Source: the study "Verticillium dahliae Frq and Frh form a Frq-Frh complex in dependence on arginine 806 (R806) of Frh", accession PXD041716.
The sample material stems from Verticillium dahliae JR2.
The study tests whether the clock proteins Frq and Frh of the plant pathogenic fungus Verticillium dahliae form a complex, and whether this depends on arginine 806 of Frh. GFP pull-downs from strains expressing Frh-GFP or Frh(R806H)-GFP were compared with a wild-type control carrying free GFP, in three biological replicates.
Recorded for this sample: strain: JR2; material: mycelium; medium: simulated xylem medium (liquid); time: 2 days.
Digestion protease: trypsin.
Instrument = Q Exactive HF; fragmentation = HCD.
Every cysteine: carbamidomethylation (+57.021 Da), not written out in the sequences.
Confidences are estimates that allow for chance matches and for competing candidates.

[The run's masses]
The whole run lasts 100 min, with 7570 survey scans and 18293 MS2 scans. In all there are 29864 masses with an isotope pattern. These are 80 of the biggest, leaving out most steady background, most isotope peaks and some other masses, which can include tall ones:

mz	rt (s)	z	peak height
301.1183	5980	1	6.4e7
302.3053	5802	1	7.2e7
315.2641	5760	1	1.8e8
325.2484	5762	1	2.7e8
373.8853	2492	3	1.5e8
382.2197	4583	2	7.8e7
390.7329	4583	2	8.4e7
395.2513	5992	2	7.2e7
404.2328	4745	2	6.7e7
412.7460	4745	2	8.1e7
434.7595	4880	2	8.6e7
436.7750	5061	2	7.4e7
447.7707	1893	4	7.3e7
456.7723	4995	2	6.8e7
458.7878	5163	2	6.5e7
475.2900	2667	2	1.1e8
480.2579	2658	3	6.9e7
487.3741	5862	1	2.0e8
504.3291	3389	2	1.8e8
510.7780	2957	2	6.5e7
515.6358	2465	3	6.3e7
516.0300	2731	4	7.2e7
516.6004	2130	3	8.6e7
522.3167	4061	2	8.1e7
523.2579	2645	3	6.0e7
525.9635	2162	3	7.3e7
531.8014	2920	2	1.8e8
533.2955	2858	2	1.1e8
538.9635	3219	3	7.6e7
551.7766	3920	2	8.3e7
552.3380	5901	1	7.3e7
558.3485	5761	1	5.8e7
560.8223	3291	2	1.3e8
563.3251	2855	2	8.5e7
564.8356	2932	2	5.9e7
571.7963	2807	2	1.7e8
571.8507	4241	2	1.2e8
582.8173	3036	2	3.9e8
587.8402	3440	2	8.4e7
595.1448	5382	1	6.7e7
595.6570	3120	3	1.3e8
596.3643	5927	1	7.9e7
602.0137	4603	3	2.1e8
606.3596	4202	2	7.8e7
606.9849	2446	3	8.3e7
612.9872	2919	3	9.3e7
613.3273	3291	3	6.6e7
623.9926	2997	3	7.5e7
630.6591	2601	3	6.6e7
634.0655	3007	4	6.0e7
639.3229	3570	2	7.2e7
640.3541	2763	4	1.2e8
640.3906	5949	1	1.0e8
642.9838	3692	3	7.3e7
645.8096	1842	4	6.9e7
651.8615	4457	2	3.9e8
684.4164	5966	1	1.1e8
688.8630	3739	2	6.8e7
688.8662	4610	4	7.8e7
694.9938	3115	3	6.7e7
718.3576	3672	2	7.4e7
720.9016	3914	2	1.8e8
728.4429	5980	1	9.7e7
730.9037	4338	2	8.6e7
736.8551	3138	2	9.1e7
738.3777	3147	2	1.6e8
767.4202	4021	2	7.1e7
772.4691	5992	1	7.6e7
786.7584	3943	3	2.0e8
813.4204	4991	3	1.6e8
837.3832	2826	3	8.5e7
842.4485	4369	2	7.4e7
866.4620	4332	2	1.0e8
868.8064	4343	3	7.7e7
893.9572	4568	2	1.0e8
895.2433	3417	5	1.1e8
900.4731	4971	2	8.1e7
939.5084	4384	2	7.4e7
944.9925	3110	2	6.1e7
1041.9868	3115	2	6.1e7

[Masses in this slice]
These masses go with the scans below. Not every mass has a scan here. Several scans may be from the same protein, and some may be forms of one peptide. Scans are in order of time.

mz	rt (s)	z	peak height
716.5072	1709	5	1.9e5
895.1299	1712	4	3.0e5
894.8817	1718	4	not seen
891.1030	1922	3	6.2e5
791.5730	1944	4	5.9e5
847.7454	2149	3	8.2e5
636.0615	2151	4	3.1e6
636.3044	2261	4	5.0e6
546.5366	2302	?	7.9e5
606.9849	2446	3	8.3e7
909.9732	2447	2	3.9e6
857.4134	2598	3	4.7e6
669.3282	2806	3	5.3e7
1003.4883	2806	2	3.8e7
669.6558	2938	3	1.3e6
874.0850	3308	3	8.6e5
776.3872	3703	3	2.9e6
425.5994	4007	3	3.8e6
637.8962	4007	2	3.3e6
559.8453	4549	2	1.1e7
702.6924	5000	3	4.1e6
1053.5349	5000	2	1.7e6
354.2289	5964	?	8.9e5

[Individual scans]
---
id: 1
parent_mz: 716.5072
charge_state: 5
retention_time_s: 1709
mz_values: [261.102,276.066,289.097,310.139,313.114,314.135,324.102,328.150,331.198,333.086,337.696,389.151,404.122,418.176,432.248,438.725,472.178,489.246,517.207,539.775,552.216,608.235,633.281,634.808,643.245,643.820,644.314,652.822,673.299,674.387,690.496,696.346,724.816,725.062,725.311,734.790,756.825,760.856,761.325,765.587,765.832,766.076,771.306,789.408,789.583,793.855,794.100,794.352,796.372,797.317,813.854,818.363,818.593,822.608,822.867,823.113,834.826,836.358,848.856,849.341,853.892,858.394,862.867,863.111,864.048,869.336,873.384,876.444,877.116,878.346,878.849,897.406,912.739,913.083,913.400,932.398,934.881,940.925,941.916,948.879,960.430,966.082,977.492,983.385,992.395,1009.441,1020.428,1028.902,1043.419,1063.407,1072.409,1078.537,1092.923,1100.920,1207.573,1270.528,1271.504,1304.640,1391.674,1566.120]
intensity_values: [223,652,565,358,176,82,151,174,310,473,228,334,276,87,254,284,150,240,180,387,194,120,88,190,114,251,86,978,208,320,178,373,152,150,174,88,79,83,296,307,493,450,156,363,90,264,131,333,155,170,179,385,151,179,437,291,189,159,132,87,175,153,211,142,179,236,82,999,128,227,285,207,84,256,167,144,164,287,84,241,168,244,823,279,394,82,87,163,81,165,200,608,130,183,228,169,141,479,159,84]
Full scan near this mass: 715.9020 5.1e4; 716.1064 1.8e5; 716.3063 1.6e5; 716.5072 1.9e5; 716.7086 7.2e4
Peak identities: 331.198 (y3); 432.248 (y4); 674.387 (y6); 337.696 (y6++); 789.408 (y7); 876.444 (y8); 438.725 (y8++); 977.492 (y9); 489.246 (y9++); 1078.537 (y10); 539.775 (y10++); 1207.573 (y11); 1304.640 (y12); 652.822 (y12++); 1391.674 (y13); 696.346 (y13++); 760.856 (y14++); 796.372 (y15++); 853.892 (y16++); 897.406 (y17++); 940.925 (y18++); 1009.441 (y19++); 673.299 (y19+++); 912.739 (y25+++); 966.082 (y26+++); 1020.428 (y27+++); 289.097 (b3); 404.122 (b4); 517.207 (b5); 1092.923 (b19++); 643.820 (y12-H2O++); 644.314 (y12-NH3++); 932.398 (y18-NH3++); 261.102 (a3); 276.066 (int. CD); 310.139 (int. PET-H2O); 314.135 (int. ESP); 324.102 (int. YC); 328.150 (int. PET); 333.086 (int. GCD); 389.151 (int. CDL); 552.216 (int. CDLY)
Peptide call: AGCDLYCFHYEAAHSSDAESPETTSDNKTSPK isolated at M+3 (0.99)

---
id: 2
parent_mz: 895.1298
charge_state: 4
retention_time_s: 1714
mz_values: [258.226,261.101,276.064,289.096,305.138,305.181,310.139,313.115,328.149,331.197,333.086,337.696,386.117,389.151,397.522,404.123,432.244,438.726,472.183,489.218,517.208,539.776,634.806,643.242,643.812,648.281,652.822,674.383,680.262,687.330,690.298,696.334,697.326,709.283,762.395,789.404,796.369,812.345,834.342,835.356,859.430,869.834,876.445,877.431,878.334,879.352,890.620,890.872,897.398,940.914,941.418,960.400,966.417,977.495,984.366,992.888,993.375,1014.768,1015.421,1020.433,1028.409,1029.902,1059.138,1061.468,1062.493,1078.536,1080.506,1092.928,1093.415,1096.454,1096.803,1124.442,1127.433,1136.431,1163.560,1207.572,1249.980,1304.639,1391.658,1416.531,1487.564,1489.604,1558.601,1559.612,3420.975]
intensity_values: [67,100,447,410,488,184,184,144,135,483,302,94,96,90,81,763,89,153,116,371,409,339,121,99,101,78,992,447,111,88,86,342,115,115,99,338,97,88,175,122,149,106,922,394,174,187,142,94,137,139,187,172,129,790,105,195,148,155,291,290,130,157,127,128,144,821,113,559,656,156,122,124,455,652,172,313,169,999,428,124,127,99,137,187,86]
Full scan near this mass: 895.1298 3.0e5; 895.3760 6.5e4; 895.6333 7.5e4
Peak identities: 331.197 (y3); 432.244 (y4); 674.383 (y6); 337.696 (y6++); 789.404 (y7); 876.445 (y8); 438.726 (y8++); 977.495 (y9); 1078.536 (y10); 539.776 (y10++); 1207.572 (y11); 1304.639 (y12); 652.822 (y12++); 1391.658 (y13); 696.334 (y13++); 796.369 (y15++); 897.398 (y17++); 940.914 (y18++); 1080.506 (y21++); 1020.433 (y27+++); 1096.454 (y29+++); 289.096 (b3); 404.123 (b4); 517.208 (b5); 680.262 (b6); 1124.442 (b9); 1416.531 (b11); 1487.564 (b12); 1558.601 (b13); 992.888 (b17++); 1028.409 (b18++); 1092.928 (b19++); 1136.431 (b20++); 859.430 (y8-NH3); 643.812 (y12-H2O++); 687.330 (y13-H2O++); 386.117 (b4-H2O); 1127.433 (b20-H2O++); 261.101 (a3); 276.064 (int. CD); 310.139 (int. PET-H2O); 328.149 (int. PET); 333.086 (int. GCD); 389.151 (int. CDL); 941.418 (y18++ iso1); 1559.612 (b13 iso1)
Peptide call: AGCDLYCFHYEAAHSSDAESPETTSDNKTSPK isolated at M+2 (0.99)

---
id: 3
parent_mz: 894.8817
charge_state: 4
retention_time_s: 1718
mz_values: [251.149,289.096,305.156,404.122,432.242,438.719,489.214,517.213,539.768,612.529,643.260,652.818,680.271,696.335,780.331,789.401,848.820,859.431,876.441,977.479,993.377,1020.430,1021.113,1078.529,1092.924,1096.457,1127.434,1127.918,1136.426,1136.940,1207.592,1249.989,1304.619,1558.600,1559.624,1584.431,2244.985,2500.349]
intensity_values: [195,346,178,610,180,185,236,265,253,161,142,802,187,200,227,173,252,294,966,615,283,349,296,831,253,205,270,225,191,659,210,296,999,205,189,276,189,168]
Peak identities: 432.242 (y4); 789.401 (y7); 876.441 (y8); 438.719 (y8++); 977.479 (y9); 1078.529 (y10); 539.768 (y10++); 1207.592 (y11); 1304.619 (y12); 652.818 (y12++); 696.335 (y13++); 1020.430 (y27+++); 1096.457 (y29+++); 289.096 (b3); 404.122 (b4); 517.213 (b5); 680.271 (b6); 1558.600 (b13); 1092.924 (b19++); 1136.426 (b20++); 859.431 (y8-NH3); 1127.434 (b20-H2O++)
Peptide call: AGCDLYCFHYEAAHSSDAESPETTSDNKTSPK isolated at M+1 (0.90)

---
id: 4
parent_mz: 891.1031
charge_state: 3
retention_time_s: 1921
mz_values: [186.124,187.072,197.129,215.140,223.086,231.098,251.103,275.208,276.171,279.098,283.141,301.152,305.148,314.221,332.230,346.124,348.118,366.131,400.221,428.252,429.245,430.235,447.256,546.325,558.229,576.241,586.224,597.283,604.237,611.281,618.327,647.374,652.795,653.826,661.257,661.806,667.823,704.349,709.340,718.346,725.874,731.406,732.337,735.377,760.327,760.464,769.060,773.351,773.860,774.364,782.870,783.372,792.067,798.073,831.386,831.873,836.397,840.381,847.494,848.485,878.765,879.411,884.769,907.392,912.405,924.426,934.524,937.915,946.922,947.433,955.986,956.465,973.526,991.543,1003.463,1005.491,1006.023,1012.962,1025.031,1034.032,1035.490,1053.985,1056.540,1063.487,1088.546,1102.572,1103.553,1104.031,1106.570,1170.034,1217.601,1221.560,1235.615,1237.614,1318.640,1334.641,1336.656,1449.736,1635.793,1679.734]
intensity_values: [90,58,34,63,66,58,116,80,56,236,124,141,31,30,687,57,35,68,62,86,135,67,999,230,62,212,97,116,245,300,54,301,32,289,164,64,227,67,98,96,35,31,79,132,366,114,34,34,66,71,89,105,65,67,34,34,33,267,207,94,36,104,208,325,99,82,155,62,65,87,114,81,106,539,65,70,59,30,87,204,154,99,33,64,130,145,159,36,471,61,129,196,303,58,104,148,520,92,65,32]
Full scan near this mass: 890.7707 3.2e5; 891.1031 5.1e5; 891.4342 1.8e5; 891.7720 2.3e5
Peak identities: 275.208 (y2); 332.230 (y3); 447.256 (y4); 546.325 (y5); 647.374 (y6); 760.464 (y7); 847.494 (y8); 934.524 (y9); 991.543 (y10); 1106.570 (y11); 1235.615 (y12); 1336.656 (y13); 1449.736 (y14); 1635.793 (y16); 955.986 (y18++); 1034.032 (y20++); 1102.572 (y21++); 769.060 (y22+++); 798.073 (y23+++); 279.098 (b2); 366.131 (b3); 604.237 (b5); 661.257 (b6); 760.327 (b7); 907.392 (b8); 1035.490 (b9); 1221.560 (b11); 611.281 (b11++); 1334.641 (b12); 667.823 (b12++); 718.346 (b13++); 782.870 (b14++); 840.381 (b15++); 912.405 (b17++); 1170.034 (b22++); 314.221 (y3-H2O); 429.245 (y4-H2O); 430.235 (y4-NH3); 973.526 (y10-H2O); 1088.546 (y11-H2O); 1217.601 (y12-H2O); 1318.640 (y13-H2O); 1025.031 (y20-H2O++); 348.118 (b3-H2O); 586.224 (b5-H2O); 709.340 (b13-H2O++); 773.860 (b14-H2O++); 774.364 (b14-NH3++); 831.386 (b15-H2O++); 831.873 (b15-NH3++); 946.922 (b18-H2O++); 1003.463 (b19-H2O++); 1053.985 (b20-H2O++); 251.103 (a2); 576.241 (a5); 732.337 (a7); 884.769 (parent-H2O+++); 186.124 (int. KG); 187.072 (int. GE); 197.129 (int. IT-H2O); 215.140 (int. IT); 231.098 (int. TE); 276.171 (int. FK); 301.152 (int. N[Deamidated]GK); 346.124 (int. TED); 400.221 (int. VN[Deamidated]GK); 428.252 (int. KGEI); 783.372 (b14++ iso1)
Peptide call: YDSTHGVFKGEITEDGSSLTVN[Deamidated]GKK isolated at M+1 (0.90)

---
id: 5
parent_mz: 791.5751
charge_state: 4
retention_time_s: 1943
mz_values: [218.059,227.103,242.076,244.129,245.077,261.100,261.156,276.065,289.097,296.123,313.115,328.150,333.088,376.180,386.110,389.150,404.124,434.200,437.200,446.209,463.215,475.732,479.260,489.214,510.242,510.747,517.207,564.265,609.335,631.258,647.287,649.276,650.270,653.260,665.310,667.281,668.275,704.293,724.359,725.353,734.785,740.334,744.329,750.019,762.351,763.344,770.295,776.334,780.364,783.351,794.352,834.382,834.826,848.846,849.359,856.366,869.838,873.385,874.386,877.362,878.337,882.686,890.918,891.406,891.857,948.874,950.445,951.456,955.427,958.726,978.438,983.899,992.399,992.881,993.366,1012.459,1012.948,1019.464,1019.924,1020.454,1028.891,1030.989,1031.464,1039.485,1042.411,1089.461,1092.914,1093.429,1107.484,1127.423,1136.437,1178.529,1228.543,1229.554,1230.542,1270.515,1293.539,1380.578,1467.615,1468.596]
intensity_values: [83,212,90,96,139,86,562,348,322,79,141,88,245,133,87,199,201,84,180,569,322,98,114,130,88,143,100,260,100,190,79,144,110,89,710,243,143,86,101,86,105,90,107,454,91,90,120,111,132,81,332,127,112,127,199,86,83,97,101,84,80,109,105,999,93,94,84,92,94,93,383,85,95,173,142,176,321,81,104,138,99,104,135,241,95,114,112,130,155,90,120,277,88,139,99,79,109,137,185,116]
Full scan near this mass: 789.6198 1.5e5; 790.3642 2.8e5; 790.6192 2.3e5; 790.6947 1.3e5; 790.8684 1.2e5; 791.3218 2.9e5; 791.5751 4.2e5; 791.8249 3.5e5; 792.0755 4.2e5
Peak identities: 261.156 (y2); 376.180 (y3); 463.215 (y4); 564.265 (y5); 665.310 (y6); 794.352 (y7); 891.406 (y8); 446.209 (y8++); 978.438 (y9); 1107.484 (y10); 1178.529 (y11); 1293.539 (y12); 647.287 (y12++); 1380.578 (y13); 1467.615 (y14); 1019.924 (y19++); 882.686 (y23+++); 958.726 (y25+++); 289.097 (b3); 404.124 (b4); 517.207 (b5); 891.857 (b15++); 992.881 (b17++); 1092.914 (b19++); 1136.437 (b20++); 244.129 (y2-NH3); 776.334 (y7-H2O); 873.385 (y8-H2O); 874.386 (y8-NH3); 437.200 (y8-H2O++); 1089.461 (y10-H2O); 386.110 (b4-H2O); 1127.423 (b20-H2O++); 261.100 (a3); 489.214 (a5); 218.059 (int. GC); 227.103 (int. PE); 276.065 (int. CD); 328.150 (int. PET); 333.088 (int. GCD); 389.150 (int. CDL); 631.258 (int. PETTSD)
Peptide call: AGCDLYCFHYEAAHSSDAESPETTSDNK isolated at M+1 (0.99)

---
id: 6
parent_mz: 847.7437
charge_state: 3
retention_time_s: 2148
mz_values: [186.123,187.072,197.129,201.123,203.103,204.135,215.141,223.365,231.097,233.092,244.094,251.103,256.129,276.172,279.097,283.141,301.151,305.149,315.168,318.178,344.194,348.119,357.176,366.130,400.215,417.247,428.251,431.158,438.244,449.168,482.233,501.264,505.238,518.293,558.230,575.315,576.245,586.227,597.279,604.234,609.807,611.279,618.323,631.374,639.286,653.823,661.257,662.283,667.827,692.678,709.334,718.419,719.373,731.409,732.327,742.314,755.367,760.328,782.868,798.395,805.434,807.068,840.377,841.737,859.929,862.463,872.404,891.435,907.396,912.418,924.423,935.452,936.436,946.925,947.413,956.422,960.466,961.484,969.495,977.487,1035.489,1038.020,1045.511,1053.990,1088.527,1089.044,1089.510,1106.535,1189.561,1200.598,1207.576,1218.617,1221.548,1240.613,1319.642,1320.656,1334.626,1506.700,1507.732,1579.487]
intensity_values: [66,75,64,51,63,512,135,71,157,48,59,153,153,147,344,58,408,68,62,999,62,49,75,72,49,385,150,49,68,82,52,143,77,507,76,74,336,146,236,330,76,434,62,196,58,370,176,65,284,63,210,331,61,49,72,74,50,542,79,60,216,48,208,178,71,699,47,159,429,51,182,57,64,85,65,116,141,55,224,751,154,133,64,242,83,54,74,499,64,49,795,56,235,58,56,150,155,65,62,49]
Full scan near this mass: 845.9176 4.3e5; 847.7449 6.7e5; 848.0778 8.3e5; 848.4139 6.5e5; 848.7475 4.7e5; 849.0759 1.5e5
Peak identities: 204.135 (y2); 318.178 (y3); 417.247 (y4); 518.293 (y5); 631.374 (y6); 718.419 (y7); 805.434 (y8); 862.463 (y9); 977.487 (y10); 1106.535 (y11); 1207.576 (y12); 1320.656 (y13); 1506.700 (y15); 891.435 (y17++); 969.495 (y19++); 1038.020 (y20++); 1088.527 (y21++); 1189.561 (y23++); 279.097 (b2); 366.130 (b3); 604.234 (b5); 661.257 (b6); 760.328 (b7); 907.396 (b8); 1035.489 (b9); 1221.548 (b11); 611.279 (b11++); 1334.626 (b12); 667.827 (b12++); 782.868 (b14++); 840.377 (b15++); 912.418 (b17++); 186.123 (y2-H2O); 301.151 (y3-NH3); 400.215 (y4-NH3); 501.264 (y5-NH3); 960.466 (y10-NH3); 1089.510 (y11-NH3); 348.119 (b3-H2O); 449.168 (b4-H2O); 586.227 (b5-H2O); 742.314 (b7-H2O); 709.334 (b13-H2O++); 946.925 (b18-H2O++); 947.413 (b18-NH3++); 1053.990 (b20-H2O++); 251.103 (a2); 576.245 (a5); 732.327 (a7); 841.737 (parent-H2O+++); 187.072 (int. GE); 197.129 (int. IT-H2O); 201.123 (int. SL); 203.103 (int. TE-CO); 215.141 (int. IT); 231.097 (int. TE); 276.172 (int. FK); 315.168 (int. KGE); 428.251 (int. KGEI)
Peptide call: YDSTHGVFKGEITEDGSSLTVNGK (0.99)

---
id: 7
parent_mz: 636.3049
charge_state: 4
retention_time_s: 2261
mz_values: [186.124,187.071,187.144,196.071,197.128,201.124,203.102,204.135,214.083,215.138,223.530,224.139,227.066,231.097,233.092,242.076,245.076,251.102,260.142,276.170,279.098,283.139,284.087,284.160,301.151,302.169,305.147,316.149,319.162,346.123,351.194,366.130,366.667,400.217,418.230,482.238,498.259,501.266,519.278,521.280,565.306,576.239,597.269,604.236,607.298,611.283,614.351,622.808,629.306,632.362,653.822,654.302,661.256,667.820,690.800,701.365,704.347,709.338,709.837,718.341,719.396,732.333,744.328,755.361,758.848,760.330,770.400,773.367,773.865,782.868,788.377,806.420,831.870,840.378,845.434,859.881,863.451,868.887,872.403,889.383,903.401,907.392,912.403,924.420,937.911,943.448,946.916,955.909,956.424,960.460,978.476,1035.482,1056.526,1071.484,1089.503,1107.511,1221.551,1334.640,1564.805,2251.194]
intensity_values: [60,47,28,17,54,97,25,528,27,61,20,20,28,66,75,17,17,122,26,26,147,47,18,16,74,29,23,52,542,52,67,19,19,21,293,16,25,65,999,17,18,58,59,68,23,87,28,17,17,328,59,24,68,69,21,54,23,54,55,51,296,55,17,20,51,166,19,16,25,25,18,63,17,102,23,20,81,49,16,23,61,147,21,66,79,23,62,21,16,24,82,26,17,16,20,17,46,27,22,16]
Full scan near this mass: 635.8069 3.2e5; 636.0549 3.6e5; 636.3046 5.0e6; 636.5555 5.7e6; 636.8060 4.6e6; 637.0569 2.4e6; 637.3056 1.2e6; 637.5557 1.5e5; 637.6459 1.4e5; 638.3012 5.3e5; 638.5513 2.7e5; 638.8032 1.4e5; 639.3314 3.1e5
Against scan 6, this peptide measures about 0.98 Da heavier. Shared peaks include that scan's b11, b11++, b12, b12++, b14++, b15++, b17++ and y2. Shifted by that mass: that scan's y3 to 319.162, y4 to 418.230, y5 to 519.278, y6 to 632.362, y7 to 719.396.
Peak identities: 204.135 (y2); 319.162 (y3); 418.230 (y4); 519.278 (y5); 260.142 (y5++); 632.362 (y6); 719.396 (y7); 806.420 (y8); 863.451 (y9); 978.476 (y10); 1107.511 (y11); 755.361 (y22+++); 279.098 (b2); 366.130 (b3); 604.236 (b5); 661.256 (b6); 760.330 (b7); 907.392 (b8); 1035.482 (b9); 1221.551 (b11); 611.283 (b11++); 1334.640 (b12); 667.820 (b12++); 718.341 (b13++); 782.868 (b14++); 840.378 (b15++); 868.887 (b16++); 912.403 (b17++); 955.909 (b18++); 186.124 (y2-H2O); 301.151 (y3-H2O); 400.217 (y4-H2O); 501.266 (y5-H2O); 614.351 (y6-H2O); 351.194 (y7-H2O++); 845.434 (y9-H2O); 960.460 (y10-H2O); 1089.503 (y11-H2O); 889.383 (b8-H2O); 709.338 (b13-H2O++); 709.837 (b13-NH3++); 773.865 (b14-H2O++); 831.870 (b15-NH3++); 859.881 (b16-H2O++); 903.401 (b17-H2O++); 946.916 (b18-H2O++); 251.102 (a2); 576.239 (a5); 732.333 (a7); 187.071 (int. GE); 187.144 (int. IT-CO); 197.128 (int. IT-H2O); 201.124 (int. SL); 203.102 (int. TE-CO); 215.138 (int. IT); 227.066 (int. ED-H2O); 231.097 (int. TE); 245.076 (int. ED); 276.170 (int. FK); 284.160 (int. SLT-H2O); 302.169 (int. SLT); 316.149 (int. TVN[Deamidated]); 346.123 (int. TED)
Peptide call: YDSTHGVFKGEITEDGSSLTVN[Deamidated]GK (0.99)

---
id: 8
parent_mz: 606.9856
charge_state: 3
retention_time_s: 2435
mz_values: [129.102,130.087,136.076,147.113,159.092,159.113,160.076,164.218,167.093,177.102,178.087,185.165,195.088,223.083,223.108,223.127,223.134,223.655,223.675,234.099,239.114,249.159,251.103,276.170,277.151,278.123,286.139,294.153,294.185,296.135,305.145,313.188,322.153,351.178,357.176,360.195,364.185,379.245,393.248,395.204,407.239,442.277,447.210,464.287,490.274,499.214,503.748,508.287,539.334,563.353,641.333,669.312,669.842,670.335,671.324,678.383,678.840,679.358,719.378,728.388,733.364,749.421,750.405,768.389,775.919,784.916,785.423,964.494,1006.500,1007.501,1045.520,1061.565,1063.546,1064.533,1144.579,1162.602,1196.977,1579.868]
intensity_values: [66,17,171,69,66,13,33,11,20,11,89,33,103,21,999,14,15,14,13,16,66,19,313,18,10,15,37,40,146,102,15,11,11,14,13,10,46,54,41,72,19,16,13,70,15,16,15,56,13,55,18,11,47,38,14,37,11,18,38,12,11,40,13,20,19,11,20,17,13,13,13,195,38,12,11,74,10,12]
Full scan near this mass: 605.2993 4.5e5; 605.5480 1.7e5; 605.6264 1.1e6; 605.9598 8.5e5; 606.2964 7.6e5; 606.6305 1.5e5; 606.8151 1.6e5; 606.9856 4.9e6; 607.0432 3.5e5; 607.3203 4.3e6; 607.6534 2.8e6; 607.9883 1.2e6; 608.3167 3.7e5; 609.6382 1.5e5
Peak identities: 147.113 (y1); 294.185 (y2); 393.248 (y3); 464.287 (y4); 563.353 (y5); 678.383 (y6); 749.421 (y7); 964.494 (y9); 1061.565 (y10); 1162.602 (y11); 678.840 (y13++); 728.388 (y14++); 784.916 (y15++); 251.103 (b2); 364.185 (b3); 129.102 (y1-H2O); 130.087 (y1-NH3); 276.170 (y2-H2O); 277.151 (y2-NH3); 1144.579 (y11-H2O); 641.333 (y12-H2O++); 669.842 (y13-H2O++); 670.335 (y13-NH3++); 719.378 (y14-H2O++); 775.919 (y15-H2O++); 223.108 (a2); 167.093 (int. GH-CO); 195.088 (int. GH); 239.114 (int. HT); 278.123 (int. GHT-H2O); 286.139 (int. TPS); 294.153 (int. VGH); 296.135 (int. GHT); 357.176 (int. ADVA); 395.204 (int. VGHT); 407.239 (int. IVGH); 499.214 (int. PSQAD); 136.076 (Imm-Y); 785.423 (y15++ iso1)
Peptide call: SYIVGHTPSQADVAVFK (0.99)

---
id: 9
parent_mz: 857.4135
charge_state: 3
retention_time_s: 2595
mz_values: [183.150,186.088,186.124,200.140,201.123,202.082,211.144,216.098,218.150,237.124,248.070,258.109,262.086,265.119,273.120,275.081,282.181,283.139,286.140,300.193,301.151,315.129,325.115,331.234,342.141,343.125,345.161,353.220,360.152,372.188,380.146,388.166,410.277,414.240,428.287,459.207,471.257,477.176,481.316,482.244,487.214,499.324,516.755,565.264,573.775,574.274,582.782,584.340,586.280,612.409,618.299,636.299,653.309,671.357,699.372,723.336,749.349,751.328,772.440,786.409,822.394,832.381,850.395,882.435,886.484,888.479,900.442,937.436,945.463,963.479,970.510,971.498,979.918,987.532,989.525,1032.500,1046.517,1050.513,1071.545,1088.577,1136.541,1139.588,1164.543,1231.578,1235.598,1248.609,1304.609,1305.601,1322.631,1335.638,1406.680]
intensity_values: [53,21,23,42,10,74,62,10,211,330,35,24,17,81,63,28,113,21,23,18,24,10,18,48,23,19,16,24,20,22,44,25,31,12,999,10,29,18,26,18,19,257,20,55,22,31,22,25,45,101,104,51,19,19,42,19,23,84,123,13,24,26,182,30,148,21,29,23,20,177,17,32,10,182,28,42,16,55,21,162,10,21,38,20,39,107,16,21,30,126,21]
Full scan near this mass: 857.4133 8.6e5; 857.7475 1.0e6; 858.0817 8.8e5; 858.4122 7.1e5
Peak identities: 218.150 (y2); 331.234 (y3); 428.287 (y4); 499.324 (y5); 612.409 (y6); 772.440 (y7); 886.484 (y8); 987.532 (y9); 1088.577 (y10); 1248.609 (y11); 1335.638 (y12); 1406.680 (y13); 265.119 (b2); 380.146 (b3); 565.264 (b5); 636.299 (b6); 751.328 (b7); 850.395 (b8); 963.479 (b9); 482.244 (b9++); 1050.513 (b10); 582.782 (b11++); 1235.598 (b12); 618.299 (b12++); 1322.631 (b13); 979.918 (b18++); 200.140 (y2-H2O); 201.123 (y2-NH3); 410.277 (y4-H2O); 970.510 (y9-NH3); 1071.545 (y10-NH3); 1231.578 (y11-NH3); 832.381 (b8-H2O); 945.463 (b9-H2O); 1032.500 (b10-H2O); 516.755 (b10-H2O++); 573.775 (b11-H2O++); 1304.609 (b13-H2O); 1305.601 (b13-NH3); 653.309 (b13-NH3++); 237.124 (a2); 723.336 (a7); 183.150 (int. PL-CO); 186.088 (int. NA); 186.124 (int. GK); 202.082 (int. SN); 211.144 (int. PL); 216.098 (int. TN); 248.070 (int. SC); 262.086 (int. CT); 273.120 (int. SNA); 275.081 (int. NC); 282.181 (int. LAP); 286.140 (int. ADV); 300.193 (int. VIS); 301.151 (int. DGK); 345.161 (int. CLA); 353.220 (int. APLA); 360.152 (int. SNAS); 372.188 (int. DGKA); 388.166 (int. NCL); 477.176 (int. CTTN); 574.274 (b11-H2O++ iso1)
Peptide call: TYDGKADVISNASCTTNCLAPLAK (0.99)

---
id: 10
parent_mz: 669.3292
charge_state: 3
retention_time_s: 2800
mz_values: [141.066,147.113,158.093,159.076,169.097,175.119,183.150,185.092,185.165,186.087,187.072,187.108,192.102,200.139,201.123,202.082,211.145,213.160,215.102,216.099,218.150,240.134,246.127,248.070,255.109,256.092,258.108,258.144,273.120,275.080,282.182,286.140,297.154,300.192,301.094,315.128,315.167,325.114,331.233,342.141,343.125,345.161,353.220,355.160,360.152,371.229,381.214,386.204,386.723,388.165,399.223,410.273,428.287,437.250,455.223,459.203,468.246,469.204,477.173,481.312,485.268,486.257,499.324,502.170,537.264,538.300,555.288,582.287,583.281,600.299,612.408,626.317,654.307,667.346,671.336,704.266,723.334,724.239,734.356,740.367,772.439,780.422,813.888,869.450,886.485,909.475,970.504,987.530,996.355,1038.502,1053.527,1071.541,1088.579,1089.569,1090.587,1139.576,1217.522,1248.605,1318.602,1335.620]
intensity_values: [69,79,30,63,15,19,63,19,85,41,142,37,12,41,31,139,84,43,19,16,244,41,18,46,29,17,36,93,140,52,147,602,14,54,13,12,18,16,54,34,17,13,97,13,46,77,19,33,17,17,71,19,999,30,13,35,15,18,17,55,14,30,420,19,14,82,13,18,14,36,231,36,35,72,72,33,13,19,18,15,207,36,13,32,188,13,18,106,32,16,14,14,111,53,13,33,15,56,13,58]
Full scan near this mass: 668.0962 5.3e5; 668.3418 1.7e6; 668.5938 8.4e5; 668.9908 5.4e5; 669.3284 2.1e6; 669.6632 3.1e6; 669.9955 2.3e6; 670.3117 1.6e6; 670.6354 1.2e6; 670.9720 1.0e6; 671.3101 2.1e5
Compared with scan 9, this peptide measures about 564.25 Da lighter. The peaks in common include scan 9's y4, y5, y6, y7, y8, y9, y10 and y11. Moved by the same mass: that scan's b7 to 187.072 (b2 here), b8 to 286.140 (b3 here), b9 to 399.223 (b4 here), b10 to 486.257 (b5 here), b12 to 671.336 (b7 here).
Peak identities: 147.113 (y1); 218.150 (y2); 331.233 (y3); 428.287 (y4); 499.324 (y5); 612.408 (y6); 772.439 (y7); 386.723 (y7++); 886.485 (y8); 987.530 (y9); 1088.579 (y10); 1248.605 (y11); 187.072 (b2); 286.140 (b3); 399.223 (b4); 486.257 (b5); 600.299 (b6); 671.336 (b7); 200.139 (y2-H2O); 201.123 (y2-NH3); 869.450 (y8-NH3); 970.504 (y9-NH3); 485.268 (y9-H2O++); 381.214 (b4-H2O); 468.246 (b5-H2O); 582.287 (b6-H2O); 654.307 (b7-NH3); 159.076 (a2); 258.144 (a3); 371.229 (a4); 158.093 (int. NA-CO); 169.097 (int. AP); 183.150 (int. PL-CO); 185.165 (int. VI-CO); 186.087 (int. NA); 187.108 (int. DV-CO); 202.082 (int. SN); 211.145 (int. PL); 213.160 (int. VI); 215.102 (int. DV); 216.099 (int. TN); 248.070 (int. SC); 255.109 (int. SNA-H2O); 273.120 (int. SNA); 275.080 (int. NC); 282.182 (int. LAP); 297.154 (int. ISN-H2O); 300.192 (int. VIS); 315.167 (int. ISN); 345.161 (int. CLA); 353.220 (int. APLA); 360.152 (int. SNAS); 386.204 (int. ISNA); 388.165 (int. NCL); 459.203 (int. NCLA); 477.173 (int. CTTN)
Peptide call: ADVISNASCTTNCLAPLAK (0.99)

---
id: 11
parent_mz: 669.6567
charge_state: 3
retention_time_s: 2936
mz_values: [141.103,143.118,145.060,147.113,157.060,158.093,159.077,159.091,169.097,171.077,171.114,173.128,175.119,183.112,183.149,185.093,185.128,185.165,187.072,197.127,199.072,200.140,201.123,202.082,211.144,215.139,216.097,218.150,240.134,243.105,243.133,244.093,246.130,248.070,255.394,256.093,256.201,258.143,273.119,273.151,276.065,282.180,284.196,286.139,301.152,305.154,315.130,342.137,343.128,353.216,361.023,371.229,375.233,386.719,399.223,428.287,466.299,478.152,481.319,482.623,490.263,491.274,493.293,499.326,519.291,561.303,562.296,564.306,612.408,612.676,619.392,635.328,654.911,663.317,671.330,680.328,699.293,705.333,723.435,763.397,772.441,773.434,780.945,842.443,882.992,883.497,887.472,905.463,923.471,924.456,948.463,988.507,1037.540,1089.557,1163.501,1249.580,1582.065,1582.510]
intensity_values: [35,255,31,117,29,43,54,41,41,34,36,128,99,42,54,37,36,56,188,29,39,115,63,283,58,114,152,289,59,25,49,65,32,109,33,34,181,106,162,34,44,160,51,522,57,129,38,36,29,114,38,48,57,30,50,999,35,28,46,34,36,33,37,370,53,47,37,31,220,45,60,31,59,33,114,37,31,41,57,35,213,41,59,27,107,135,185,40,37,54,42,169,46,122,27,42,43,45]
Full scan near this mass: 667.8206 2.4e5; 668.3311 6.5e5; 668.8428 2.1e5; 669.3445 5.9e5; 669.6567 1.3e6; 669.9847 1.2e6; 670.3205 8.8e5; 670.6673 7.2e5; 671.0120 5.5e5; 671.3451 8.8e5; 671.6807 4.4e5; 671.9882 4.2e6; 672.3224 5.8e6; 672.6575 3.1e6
Compared with scan 10, the neutral mass is about 0.98 Da heavier. The peaks in common include scan 10's b7, y1, y2, y4, y5, y6, y7 and y7++. Shifted by that mass: that scan's y8 to 887.472, y9 to 988.507, y10 to 1089.557, y11 to 1249.580.
Peak identities: 147.113 (y1); 218.150 (y2); 428.287 (y4); 499.326 (y5); 612.408 (y6); 772.441 (y7); 386.719 (y7++); 887.472 (y8); 988.507 (y9); 1089.557 (y10); 1249.580 (y11); 187.072 (b2); 286.139 (b3); 399.223 (b4); 671.330 (b7); 200.140 (y2-H2O); 201.123 (y2-NH3); 159.077 (a2); 258.143 (a3); 371.229 (a4); 141.103 (int. AP-CO); 169.097 (int. AP); 183.149 (int. PL-CO); 185.128 (int. LA); 202.082 (int. SN); 211.144 (int. PL); 248.070 (int. SC); 273.119 (int. SNA); 276.065 (int. N[Deamidated]C); 282.180 (int. LAP); 353.216 (int. APLA)
Peptide call: ADVISNASCTTN[Deamidated]CLAPLAK (0.99)

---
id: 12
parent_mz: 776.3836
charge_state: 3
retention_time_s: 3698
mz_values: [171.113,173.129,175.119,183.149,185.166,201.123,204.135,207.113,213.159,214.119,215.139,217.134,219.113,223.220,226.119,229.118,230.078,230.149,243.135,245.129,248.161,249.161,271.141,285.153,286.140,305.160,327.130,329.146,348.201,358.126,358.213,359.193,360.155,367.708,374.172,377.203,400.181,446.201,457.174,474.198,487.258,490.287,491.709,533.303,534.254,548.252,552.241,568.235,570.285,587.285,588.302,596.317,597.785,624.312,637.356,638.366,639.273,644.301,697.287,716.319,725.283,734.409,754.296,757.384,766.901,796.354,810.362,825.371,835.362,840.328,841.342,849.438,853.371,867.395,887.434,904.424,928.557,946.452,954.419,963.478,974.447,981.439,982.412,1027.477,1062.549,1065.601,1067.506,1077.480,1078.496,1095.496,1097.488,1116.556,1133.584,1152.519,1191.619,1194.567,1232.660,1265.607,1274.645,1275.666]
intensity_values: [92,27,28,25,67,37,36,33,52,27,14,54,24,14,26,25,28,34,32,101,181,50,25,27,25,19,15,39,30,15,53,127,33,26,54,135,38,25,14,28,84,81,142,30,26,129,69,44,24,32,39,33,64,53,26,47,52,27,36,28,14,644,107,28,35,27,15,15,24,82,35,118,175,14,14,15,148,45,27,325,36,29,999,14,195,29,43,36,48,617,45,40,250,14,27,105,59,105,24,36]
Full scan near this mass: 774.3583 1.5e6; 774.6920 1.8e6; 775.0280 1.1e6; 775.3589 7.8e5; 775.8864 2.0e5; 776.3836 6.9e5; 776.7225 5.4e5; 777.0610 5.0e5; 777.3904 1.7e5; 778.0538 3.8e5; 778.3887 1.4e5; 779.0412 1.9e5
Peak identities: 248.161 (y2); 377.203 (y3); 490.287 (y4); 637.356 (y5); 734.409 (y6); 367.708 (y6++); 849.438 (y7); 963.478 (y8); 1062.549 (y9); 1133.584 (y10); 1232.660 (y11); 286.140 (b3); 552.241 (b5); 639.273 (b6); 754.296 (b7); 853.371 (b8); 982.412 (b9); 491.709 (b9++); 1095.496 (b10); 548.252 (b10++); 1194.567 (b11); 597.785 (b11++); 1265.607 (b12); 230.149 (y2-H2O); 359.193 (y3-H2O); 946.452 (y8-NH3); 1116.556 (y10-NH3); 835.362 (b8-H2O); 1077.480 (b10-H2O); 825.371 (a8); 954.419 (a9); 1067.506 (a10); 171.113 (int. AV); 185.166 (int. IV-CO); 201.123 (int. VE-CO); 213.159 (int. IV); 214.119 (int. VN); 215.139 (int. EI-CO); 217.134 (int. PF-CO); 229.118 (int. VE); 230.078 (int. ND); 243.135 (int. EI); 245.129 (int. PF); 285.153 (int. AVN); 327.130 (int. NDP); 329.146 (int. VND); 358.213 (int. PFI); 360.155 (int. DPF); 400.181 (int. AVND); 474.198 (int. NDPF); 487.258 (int. PFIE); 588.302 (int. PFIET)
Peptide call: N[Deamidated]AVEHSDVEIVAVNDPFIETK (0.98)

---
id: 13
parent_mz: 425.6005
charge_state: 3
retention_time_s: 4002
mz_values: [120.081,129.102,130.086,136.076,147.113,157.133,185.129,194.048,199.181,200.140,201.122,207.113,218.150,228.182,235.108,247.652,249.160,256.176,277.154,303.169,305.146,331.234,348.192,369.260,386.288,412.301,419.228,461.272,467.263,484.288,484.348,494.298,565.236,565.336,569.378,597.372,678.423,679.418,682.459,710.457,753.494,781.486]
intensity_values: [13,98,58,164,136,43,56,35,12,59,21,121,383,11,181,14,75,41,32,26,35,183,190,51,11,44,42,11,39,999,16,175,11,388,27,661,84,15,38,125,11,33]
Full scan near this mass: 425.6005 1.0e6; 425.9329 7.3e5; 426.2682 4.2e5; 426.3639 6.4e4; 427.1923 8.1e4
Peak identities: 147.113 (y1); 218.150 (y2); 331.234 (y3); 494.298 (y4); 247.652 (y4++); 565.336 (y5); 678.423 (y6); 256.176 (b2); 369.260 (b3); 484.288 (b4); 597.372 (b5); 710.457 (b6); 781.486 (b7); 129.102 (y1-H2O); 130.086 (y1-NH3); 200.140 (y2-H2O); 201.122 (y2-NH3); 120.081 (b2-NH3++); 467.263 (b4-NH3); 228.182 (a2); 569.378 (a5); 682.459 (a6); 753.494 (a7); 157.133 (int. LA-CO); 185.129 (int. LA); 207.113 (int. AY-CO); 235.108 (int. AY); 249.160 (int. YI-CO); 277.154 (int. YI); 348.192 (int. LAY); 419.228 (int. AYIA); 136.076 (Imm-Y)
Peptide call: RVLDLLAYIAK (0.99)

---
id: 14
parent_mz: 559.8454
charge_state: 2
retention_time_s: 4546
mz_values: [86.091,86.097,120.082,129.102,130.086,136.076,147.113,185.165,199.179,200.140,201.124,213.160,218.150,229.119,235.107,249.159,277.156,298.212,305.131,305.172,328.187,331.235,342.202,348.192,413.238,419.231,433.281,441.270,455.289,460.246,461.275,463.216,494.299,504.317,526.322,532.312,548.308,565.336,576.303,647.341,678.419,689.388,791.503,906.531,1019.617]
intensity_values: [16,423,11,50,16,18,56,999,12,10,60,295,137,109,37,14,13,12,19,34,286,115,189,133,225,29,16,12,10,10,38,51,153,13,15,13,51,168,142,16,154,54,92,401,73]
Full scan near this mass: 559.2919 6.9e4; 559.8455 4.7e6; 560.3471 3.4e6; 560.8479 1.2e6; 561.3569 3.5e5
Relative to scan 13, the neutral mass is about 156.10 Da lighter. The peaks in common include that scan's y1, y2, y3, y4, y5 and y6. Shifted by that mass: scan 13's b3 to 213.160 (b2 here), b4 to 328.187 (b3 here), b5 to 441.270 (b4 here).
Peak identities: 147.113 (y1); 218.150 (y2); 331.235 (y3); 494.299 (y4); 565.336 (y5); 678.419 (y6); 791.503 (y7); 906.531 (y8); 1019.617 (y9); 213.160 (b2); 328.187 (b3); 441.270 (b4); 129.102 (y1-H2O); 130.086 (y1-NH3); 200.140 (y2-H2O); 201.124 (y2-NH3); 548.308 (y5-NH3); 185.165 (a2); 229.119 (int. LD); 235.107 (int. AY); 249.159 (int. YI-CO); 277.156 (int. YI); 298.212 (int. LLA); 342.202 (int. LDL); 348.192 (int. LAY); 413.238 (int. DLLA); 419.231 (int. AYIA); 455.289 (int. LDLL); 461.275 (int. LLAY); 86.097 (Imm-L/I); 136.076 (Imm-Y)
Peptide call: VLDLLAYIAK (0.99)

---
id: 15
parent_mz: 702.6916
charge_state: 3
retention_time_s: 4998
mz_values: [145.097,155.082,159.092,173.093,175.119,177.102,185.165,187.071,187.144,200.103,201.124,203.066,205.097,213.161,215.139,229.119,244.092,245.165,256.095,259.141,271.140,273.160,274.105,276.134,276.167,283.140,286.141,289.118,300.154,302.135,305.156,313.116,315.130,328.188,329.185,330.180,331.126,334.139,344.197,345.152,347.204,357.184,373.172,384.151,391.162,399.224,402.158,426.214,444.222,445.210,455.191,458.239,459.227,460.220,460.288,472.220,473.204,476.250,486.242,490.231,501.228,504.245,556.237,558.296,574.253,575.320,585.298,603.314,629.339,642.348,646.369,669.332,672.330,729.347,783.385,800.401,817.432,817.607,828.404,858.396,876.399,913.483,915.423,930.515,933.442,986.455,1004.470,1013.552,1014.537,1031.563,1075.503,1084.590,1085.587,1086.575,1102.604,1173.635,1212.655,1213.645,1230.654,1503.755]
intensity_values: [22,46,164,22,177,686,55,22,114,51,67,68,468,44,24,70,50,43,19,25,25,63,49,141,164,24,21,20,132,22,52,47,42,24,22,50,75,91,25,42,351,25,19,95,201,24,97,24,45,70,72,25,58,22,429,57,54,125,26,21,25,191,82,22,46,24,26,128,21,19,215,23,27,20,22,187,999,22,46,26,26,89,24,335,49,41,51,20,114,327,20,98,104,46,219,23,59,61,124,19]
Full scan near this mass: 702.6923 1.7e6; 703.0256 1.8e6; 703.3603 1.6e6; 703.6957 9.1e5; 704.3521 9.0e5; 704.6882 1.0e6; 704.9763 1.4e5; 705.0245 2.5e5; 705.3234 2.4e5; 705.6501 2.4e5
Peak identities: 175.119 (y1); 276.167 (y2); 347.204 (y3); 460.288 (y4); 646.369 (y5); 817.432 (y7); 930.515 (y8); 1031.563 (y9); 1102.604 (y10); 1173.635 (y11); 1230.654 (y12); 1503.755 (y15); 205.097 (b2); 276.134 (b3); 391.162 (b4); 504.245 (b5); 603.314 (b6); 1004.470 (b11); 1075.503 (b12); 259.141 (y2-NH3); 330.180 (y3-NH3); 629.339 (y5-NH3); 800.401 (y7-NH3); 913.483 (y8-NH3); 1013.552 (y9-H2O); 1014.537 (y9-NH3); 1084.590 (y10-H2O); 1212.655 (y12-H2O); 642.348 (y13-H2O++); 585.298 (b6-H2O); 672.330 (b7-H2O); 858.396 (b9-H2O); 915.423 (b10-H2O); 986.455 (b11-H2O); 177.102 (a2); 476.250 (a5); 575.320 (a6); 145.097 (int. AT-CO); 155.082 (int. AT-H2O); 173.093 (int. AT); 185.165 (int. LV-CO); 187.071 (int. AD); 187.144 (int. TL-CO); 200.103 (int. AGA); 201.124 (int. DL-CO); 203.066 (int. SD); 213.161 (int. LV); 215.139 (int. TL); 229.119 (int. DL); 244.092 (int. DAG); 256.095 (int. SDA-H2O); 271.140 (int. AGAA); 274.105 (int. SDA); 300.154 (int. ADL); 302.135 (int. VSD); 315.130 (int. DAGA); 328.188 (int. DLV); 329.185 (int. TLN); 331.126 (int. SDAG); 334.139 (int. FAD); 373.172 (int. VSDA); 399.224 (int. ADLV); 159.092 (Imm-W); 1085.587 (y10-H2O iso1)
Peptide call: GFADLVSDAGAATLNGWLATR (0.99)

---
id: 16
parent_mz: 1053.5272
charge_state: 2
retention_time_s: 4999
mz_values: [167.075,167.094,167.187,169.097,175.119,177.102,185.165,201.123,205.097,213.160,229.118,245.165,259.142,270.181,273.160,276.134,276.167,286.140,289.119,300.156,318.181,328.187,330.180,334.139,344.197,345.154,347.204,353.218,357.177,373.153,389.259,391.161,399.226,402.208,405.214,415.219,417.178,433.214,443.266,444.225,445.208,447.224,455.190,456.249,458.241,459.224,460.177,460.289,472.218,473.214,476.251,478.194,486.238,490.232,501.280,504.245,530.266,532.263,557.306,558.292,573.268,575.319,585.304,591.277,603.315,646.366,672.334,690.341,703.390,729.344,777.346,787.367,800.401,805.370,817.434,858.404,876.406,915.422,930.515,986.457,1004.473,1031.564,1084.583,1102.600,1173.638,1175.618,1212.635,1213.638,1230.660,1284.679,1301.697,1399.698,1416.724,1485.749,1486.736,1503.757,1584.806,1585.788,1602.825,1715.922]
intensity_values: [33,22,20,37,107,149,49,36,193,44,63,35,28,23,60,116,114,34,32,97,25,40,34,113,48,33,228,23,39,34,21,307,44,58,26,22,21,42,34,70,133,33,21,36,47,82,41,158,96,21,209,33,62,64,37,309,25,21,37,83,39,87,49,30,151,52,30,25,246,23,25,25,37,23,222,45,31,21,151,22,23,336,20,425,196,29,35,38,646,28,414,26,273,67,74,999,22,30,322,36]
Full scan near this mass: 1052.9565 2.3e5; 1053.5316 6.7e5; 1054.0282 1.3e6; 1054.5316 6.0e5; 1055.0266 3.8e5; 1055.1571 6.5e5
Same neutral mass as scan 15, at another charge and at about the same time. The peaks in common include that scan's y5, y7, y8, y9, y10, y11, y12 and y15.
Peak identities: 175.119 (y1); 276.167 (y2); 347.204 (y3); 460.289 (y4); 646.366 (y5); 703.390 (y6); 817.434 (y7); 930.515 (y8); 1031.564 (y9); 1102.600 (y10); 1173.638 (y11); 1230.660 (y12); 1301.697 (y13); 1416.724 (y14); 1503.757 (y15); 1602.825 (y16); 1715.922 (y17); 205.097 (b2); 276.134 (b3); 391.161 (b4); 504.245 (b5); 603.315 (b6); 690.341 (b7); 805.370 (b8); 876.406 (b9); 1004.473 (b11); 259.142 (y2-NH3); 330.180 (y3-NH3); 443.266 (y4-NH3); 800.401 (y7-NH3); 1084.583 (y10-H2O); 1213.638 (y12-NH3); 1284.679 (y13-NH3); 1399.698 (y14-NH3); 1485.749 (y15-H2O); 1486.736 (y15-NH3); 1584.806 (y16-H2O); 1585.788 (y16-NH3); 373.153 (b4-H2O); 486.238 (b5-H2O); 585.304 (b6-H2O); 672.334 (b7-H2O); 787.367 (b8-H2O); 858.404 (b9-H2O); 915.422 (b10-H2O); 986.457 (b11-H2O); 177.102 (a2); 476.251 (a5); 575.319 (a6); 185.165 (int. LV-CO); 201.123 (int. DL-CO); 213.160 (int. LV); 229.118 (int. DL); 300.156 (int. ADL); 328.187 (int. DLV); 334.139 (int. FAD); 399.226 (int. ADLV); 415.219 (int. DLVS); 447.224 (int. FADL)
Peptide call: GFADLVSDAGAATLNGWLATR (0.90)

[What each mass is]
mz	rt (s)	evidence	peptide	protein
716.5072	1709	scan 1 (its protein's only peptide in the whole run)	AGCDLYCFHYEAAHSSDAESPETTSDNKTSPK isolated at M+3	Ribulose-phosphate 3-epimerase (A0A2J8FH11) (rests on one peptide)
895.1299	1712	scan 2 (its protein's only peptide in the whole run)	AGCDLYCFHYEAAHSSDAESPETTSDNKTSPK isolated at M+2	Ribulose-phosphate 3-epimerase (A0A2J8FH11) (rests on one peptide)
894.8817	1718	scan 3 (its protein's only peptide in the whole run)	AGCDLYCFHYEAAHSSDAESPETTSDNKTSPK isolated at M+1	Ribulose-phosphate 3-epimerase (A0A2J8FH11) (rests on one peptide)
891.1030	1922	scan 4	YDSTHGVFKGEITEDGSSLTVN[Deamidated]GKK isolated at M+1	Glyceraldehyde-3-phosphate dehydrogenase (A0A2J8EG89)
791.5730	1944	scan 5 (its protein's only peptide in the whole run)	AGCDLYCFHYEAAHSSDAESPETTSDNK isolated at M+1	Ribulose-phosphate 3-epimerase (A0A2J8FH11) (rests on one peptide)
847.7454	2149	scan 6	YDSTHGVFKGEITEDGSSLTVNGK	Glyceraldehyde-3-phosphate dehydrogenase (A0A2J8EG89)
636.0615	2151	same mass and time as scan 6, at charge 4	YDSTHGVFKGEITEDGSSLTVNGK	Glyceraldehyde-3-phosphate dehydrogenase (A0A2J8EG89)
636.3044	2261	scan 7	YDSTHGVFKGEITEDGSSLTVN[Deamidated]GK	Glyceraldehyde-3-phosphate dehydrogenase (A0A2J8EG89)
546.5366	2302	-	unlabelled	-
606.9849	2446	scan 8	SYIVGHTPSQADVAVFK	Elongation factor 1-beta (A0A2J8CWZ0)
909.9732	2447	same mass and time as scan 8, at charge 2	SYIVGHTPSQADVAVFK	Elongation factor 1-beta (A0A2J8CWZ0)
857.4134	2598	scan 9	TYDGKADVISNASCTTNCLAPLAK	Glyceraldehyde-3-phosphate dehydrogenase (A0A2J8EG89)
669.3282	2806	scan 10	ADVISNASCTTNCLAPLAK	Glyceraldehyde-3-phosphate dehydrogenase (A0A2J8EG89)
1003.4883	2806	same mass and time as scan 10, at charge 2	ADVISNASCTTNCLAPLAK	Glyceraldehyde-3-phosphate dehydrogenase (A0A2J8EG89)
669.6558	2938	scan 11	ADVISNASCTTN[Deamidated]CLAPLAK	Glyceraldehyde-3-phosphate dehydrogenase (A0A2J8EG89)
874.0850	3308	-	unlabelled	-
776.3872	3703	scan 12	N[Deamidated]AVEHSDVEIVAVNDPFIETK	Glyceraldehyde-3-phosphate dehydrogenase (A0A2J8EG89)
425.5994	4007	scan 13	RVLDLLAYIAK	Glyceraldehyde-3-phosphate dehydrogenase (A0A2J8EG89)
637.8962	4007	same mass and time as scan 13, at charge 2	RVLDLLAYIAK	Glyceraldehyde-3-phosphate dehydrogenase (A0A2J8EG89)
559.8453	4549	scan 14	VLDLLAYIAK	Glyceraldehyde-3-phosphate dehydrogenase (A0A2J8EG89)
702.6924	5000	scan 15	GFADLVSDAGAATLNGWLATR	Elongation factor 1-beta (A0A2J8CWZ0)
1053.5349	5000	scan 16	GFADLVSDAGAATLNGWLATR	Elongation factor 1-beta (A0A2J8CWZ0)
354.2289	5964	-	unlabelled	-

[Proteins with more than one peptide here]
- Scans 1, 2, 3 and 5: 2 peptides of Ribulose-phosphate 3-epimerase (BJF96_g2264, A0A2J8FH11). These scans cover residues 92-123 of its 251 residues.
- Scans 4, 6, 7, 9, 10, 11, 12, 13 and 14: 7 peptides of Glyceraldehyde-3-phosphate dehydrogenase (BJF96_g223, A0A2J8EG89). These scans cover residues 21-41, 49-73, 139-162 and 323-333 of its 338 residues.
- Scans 8, 15 and 16: 2 peptides of Elongation factor 1-beta (BJF96_g4821, A0A2J8CWZ0). These scans cover residues 2-39 of its 229 residues.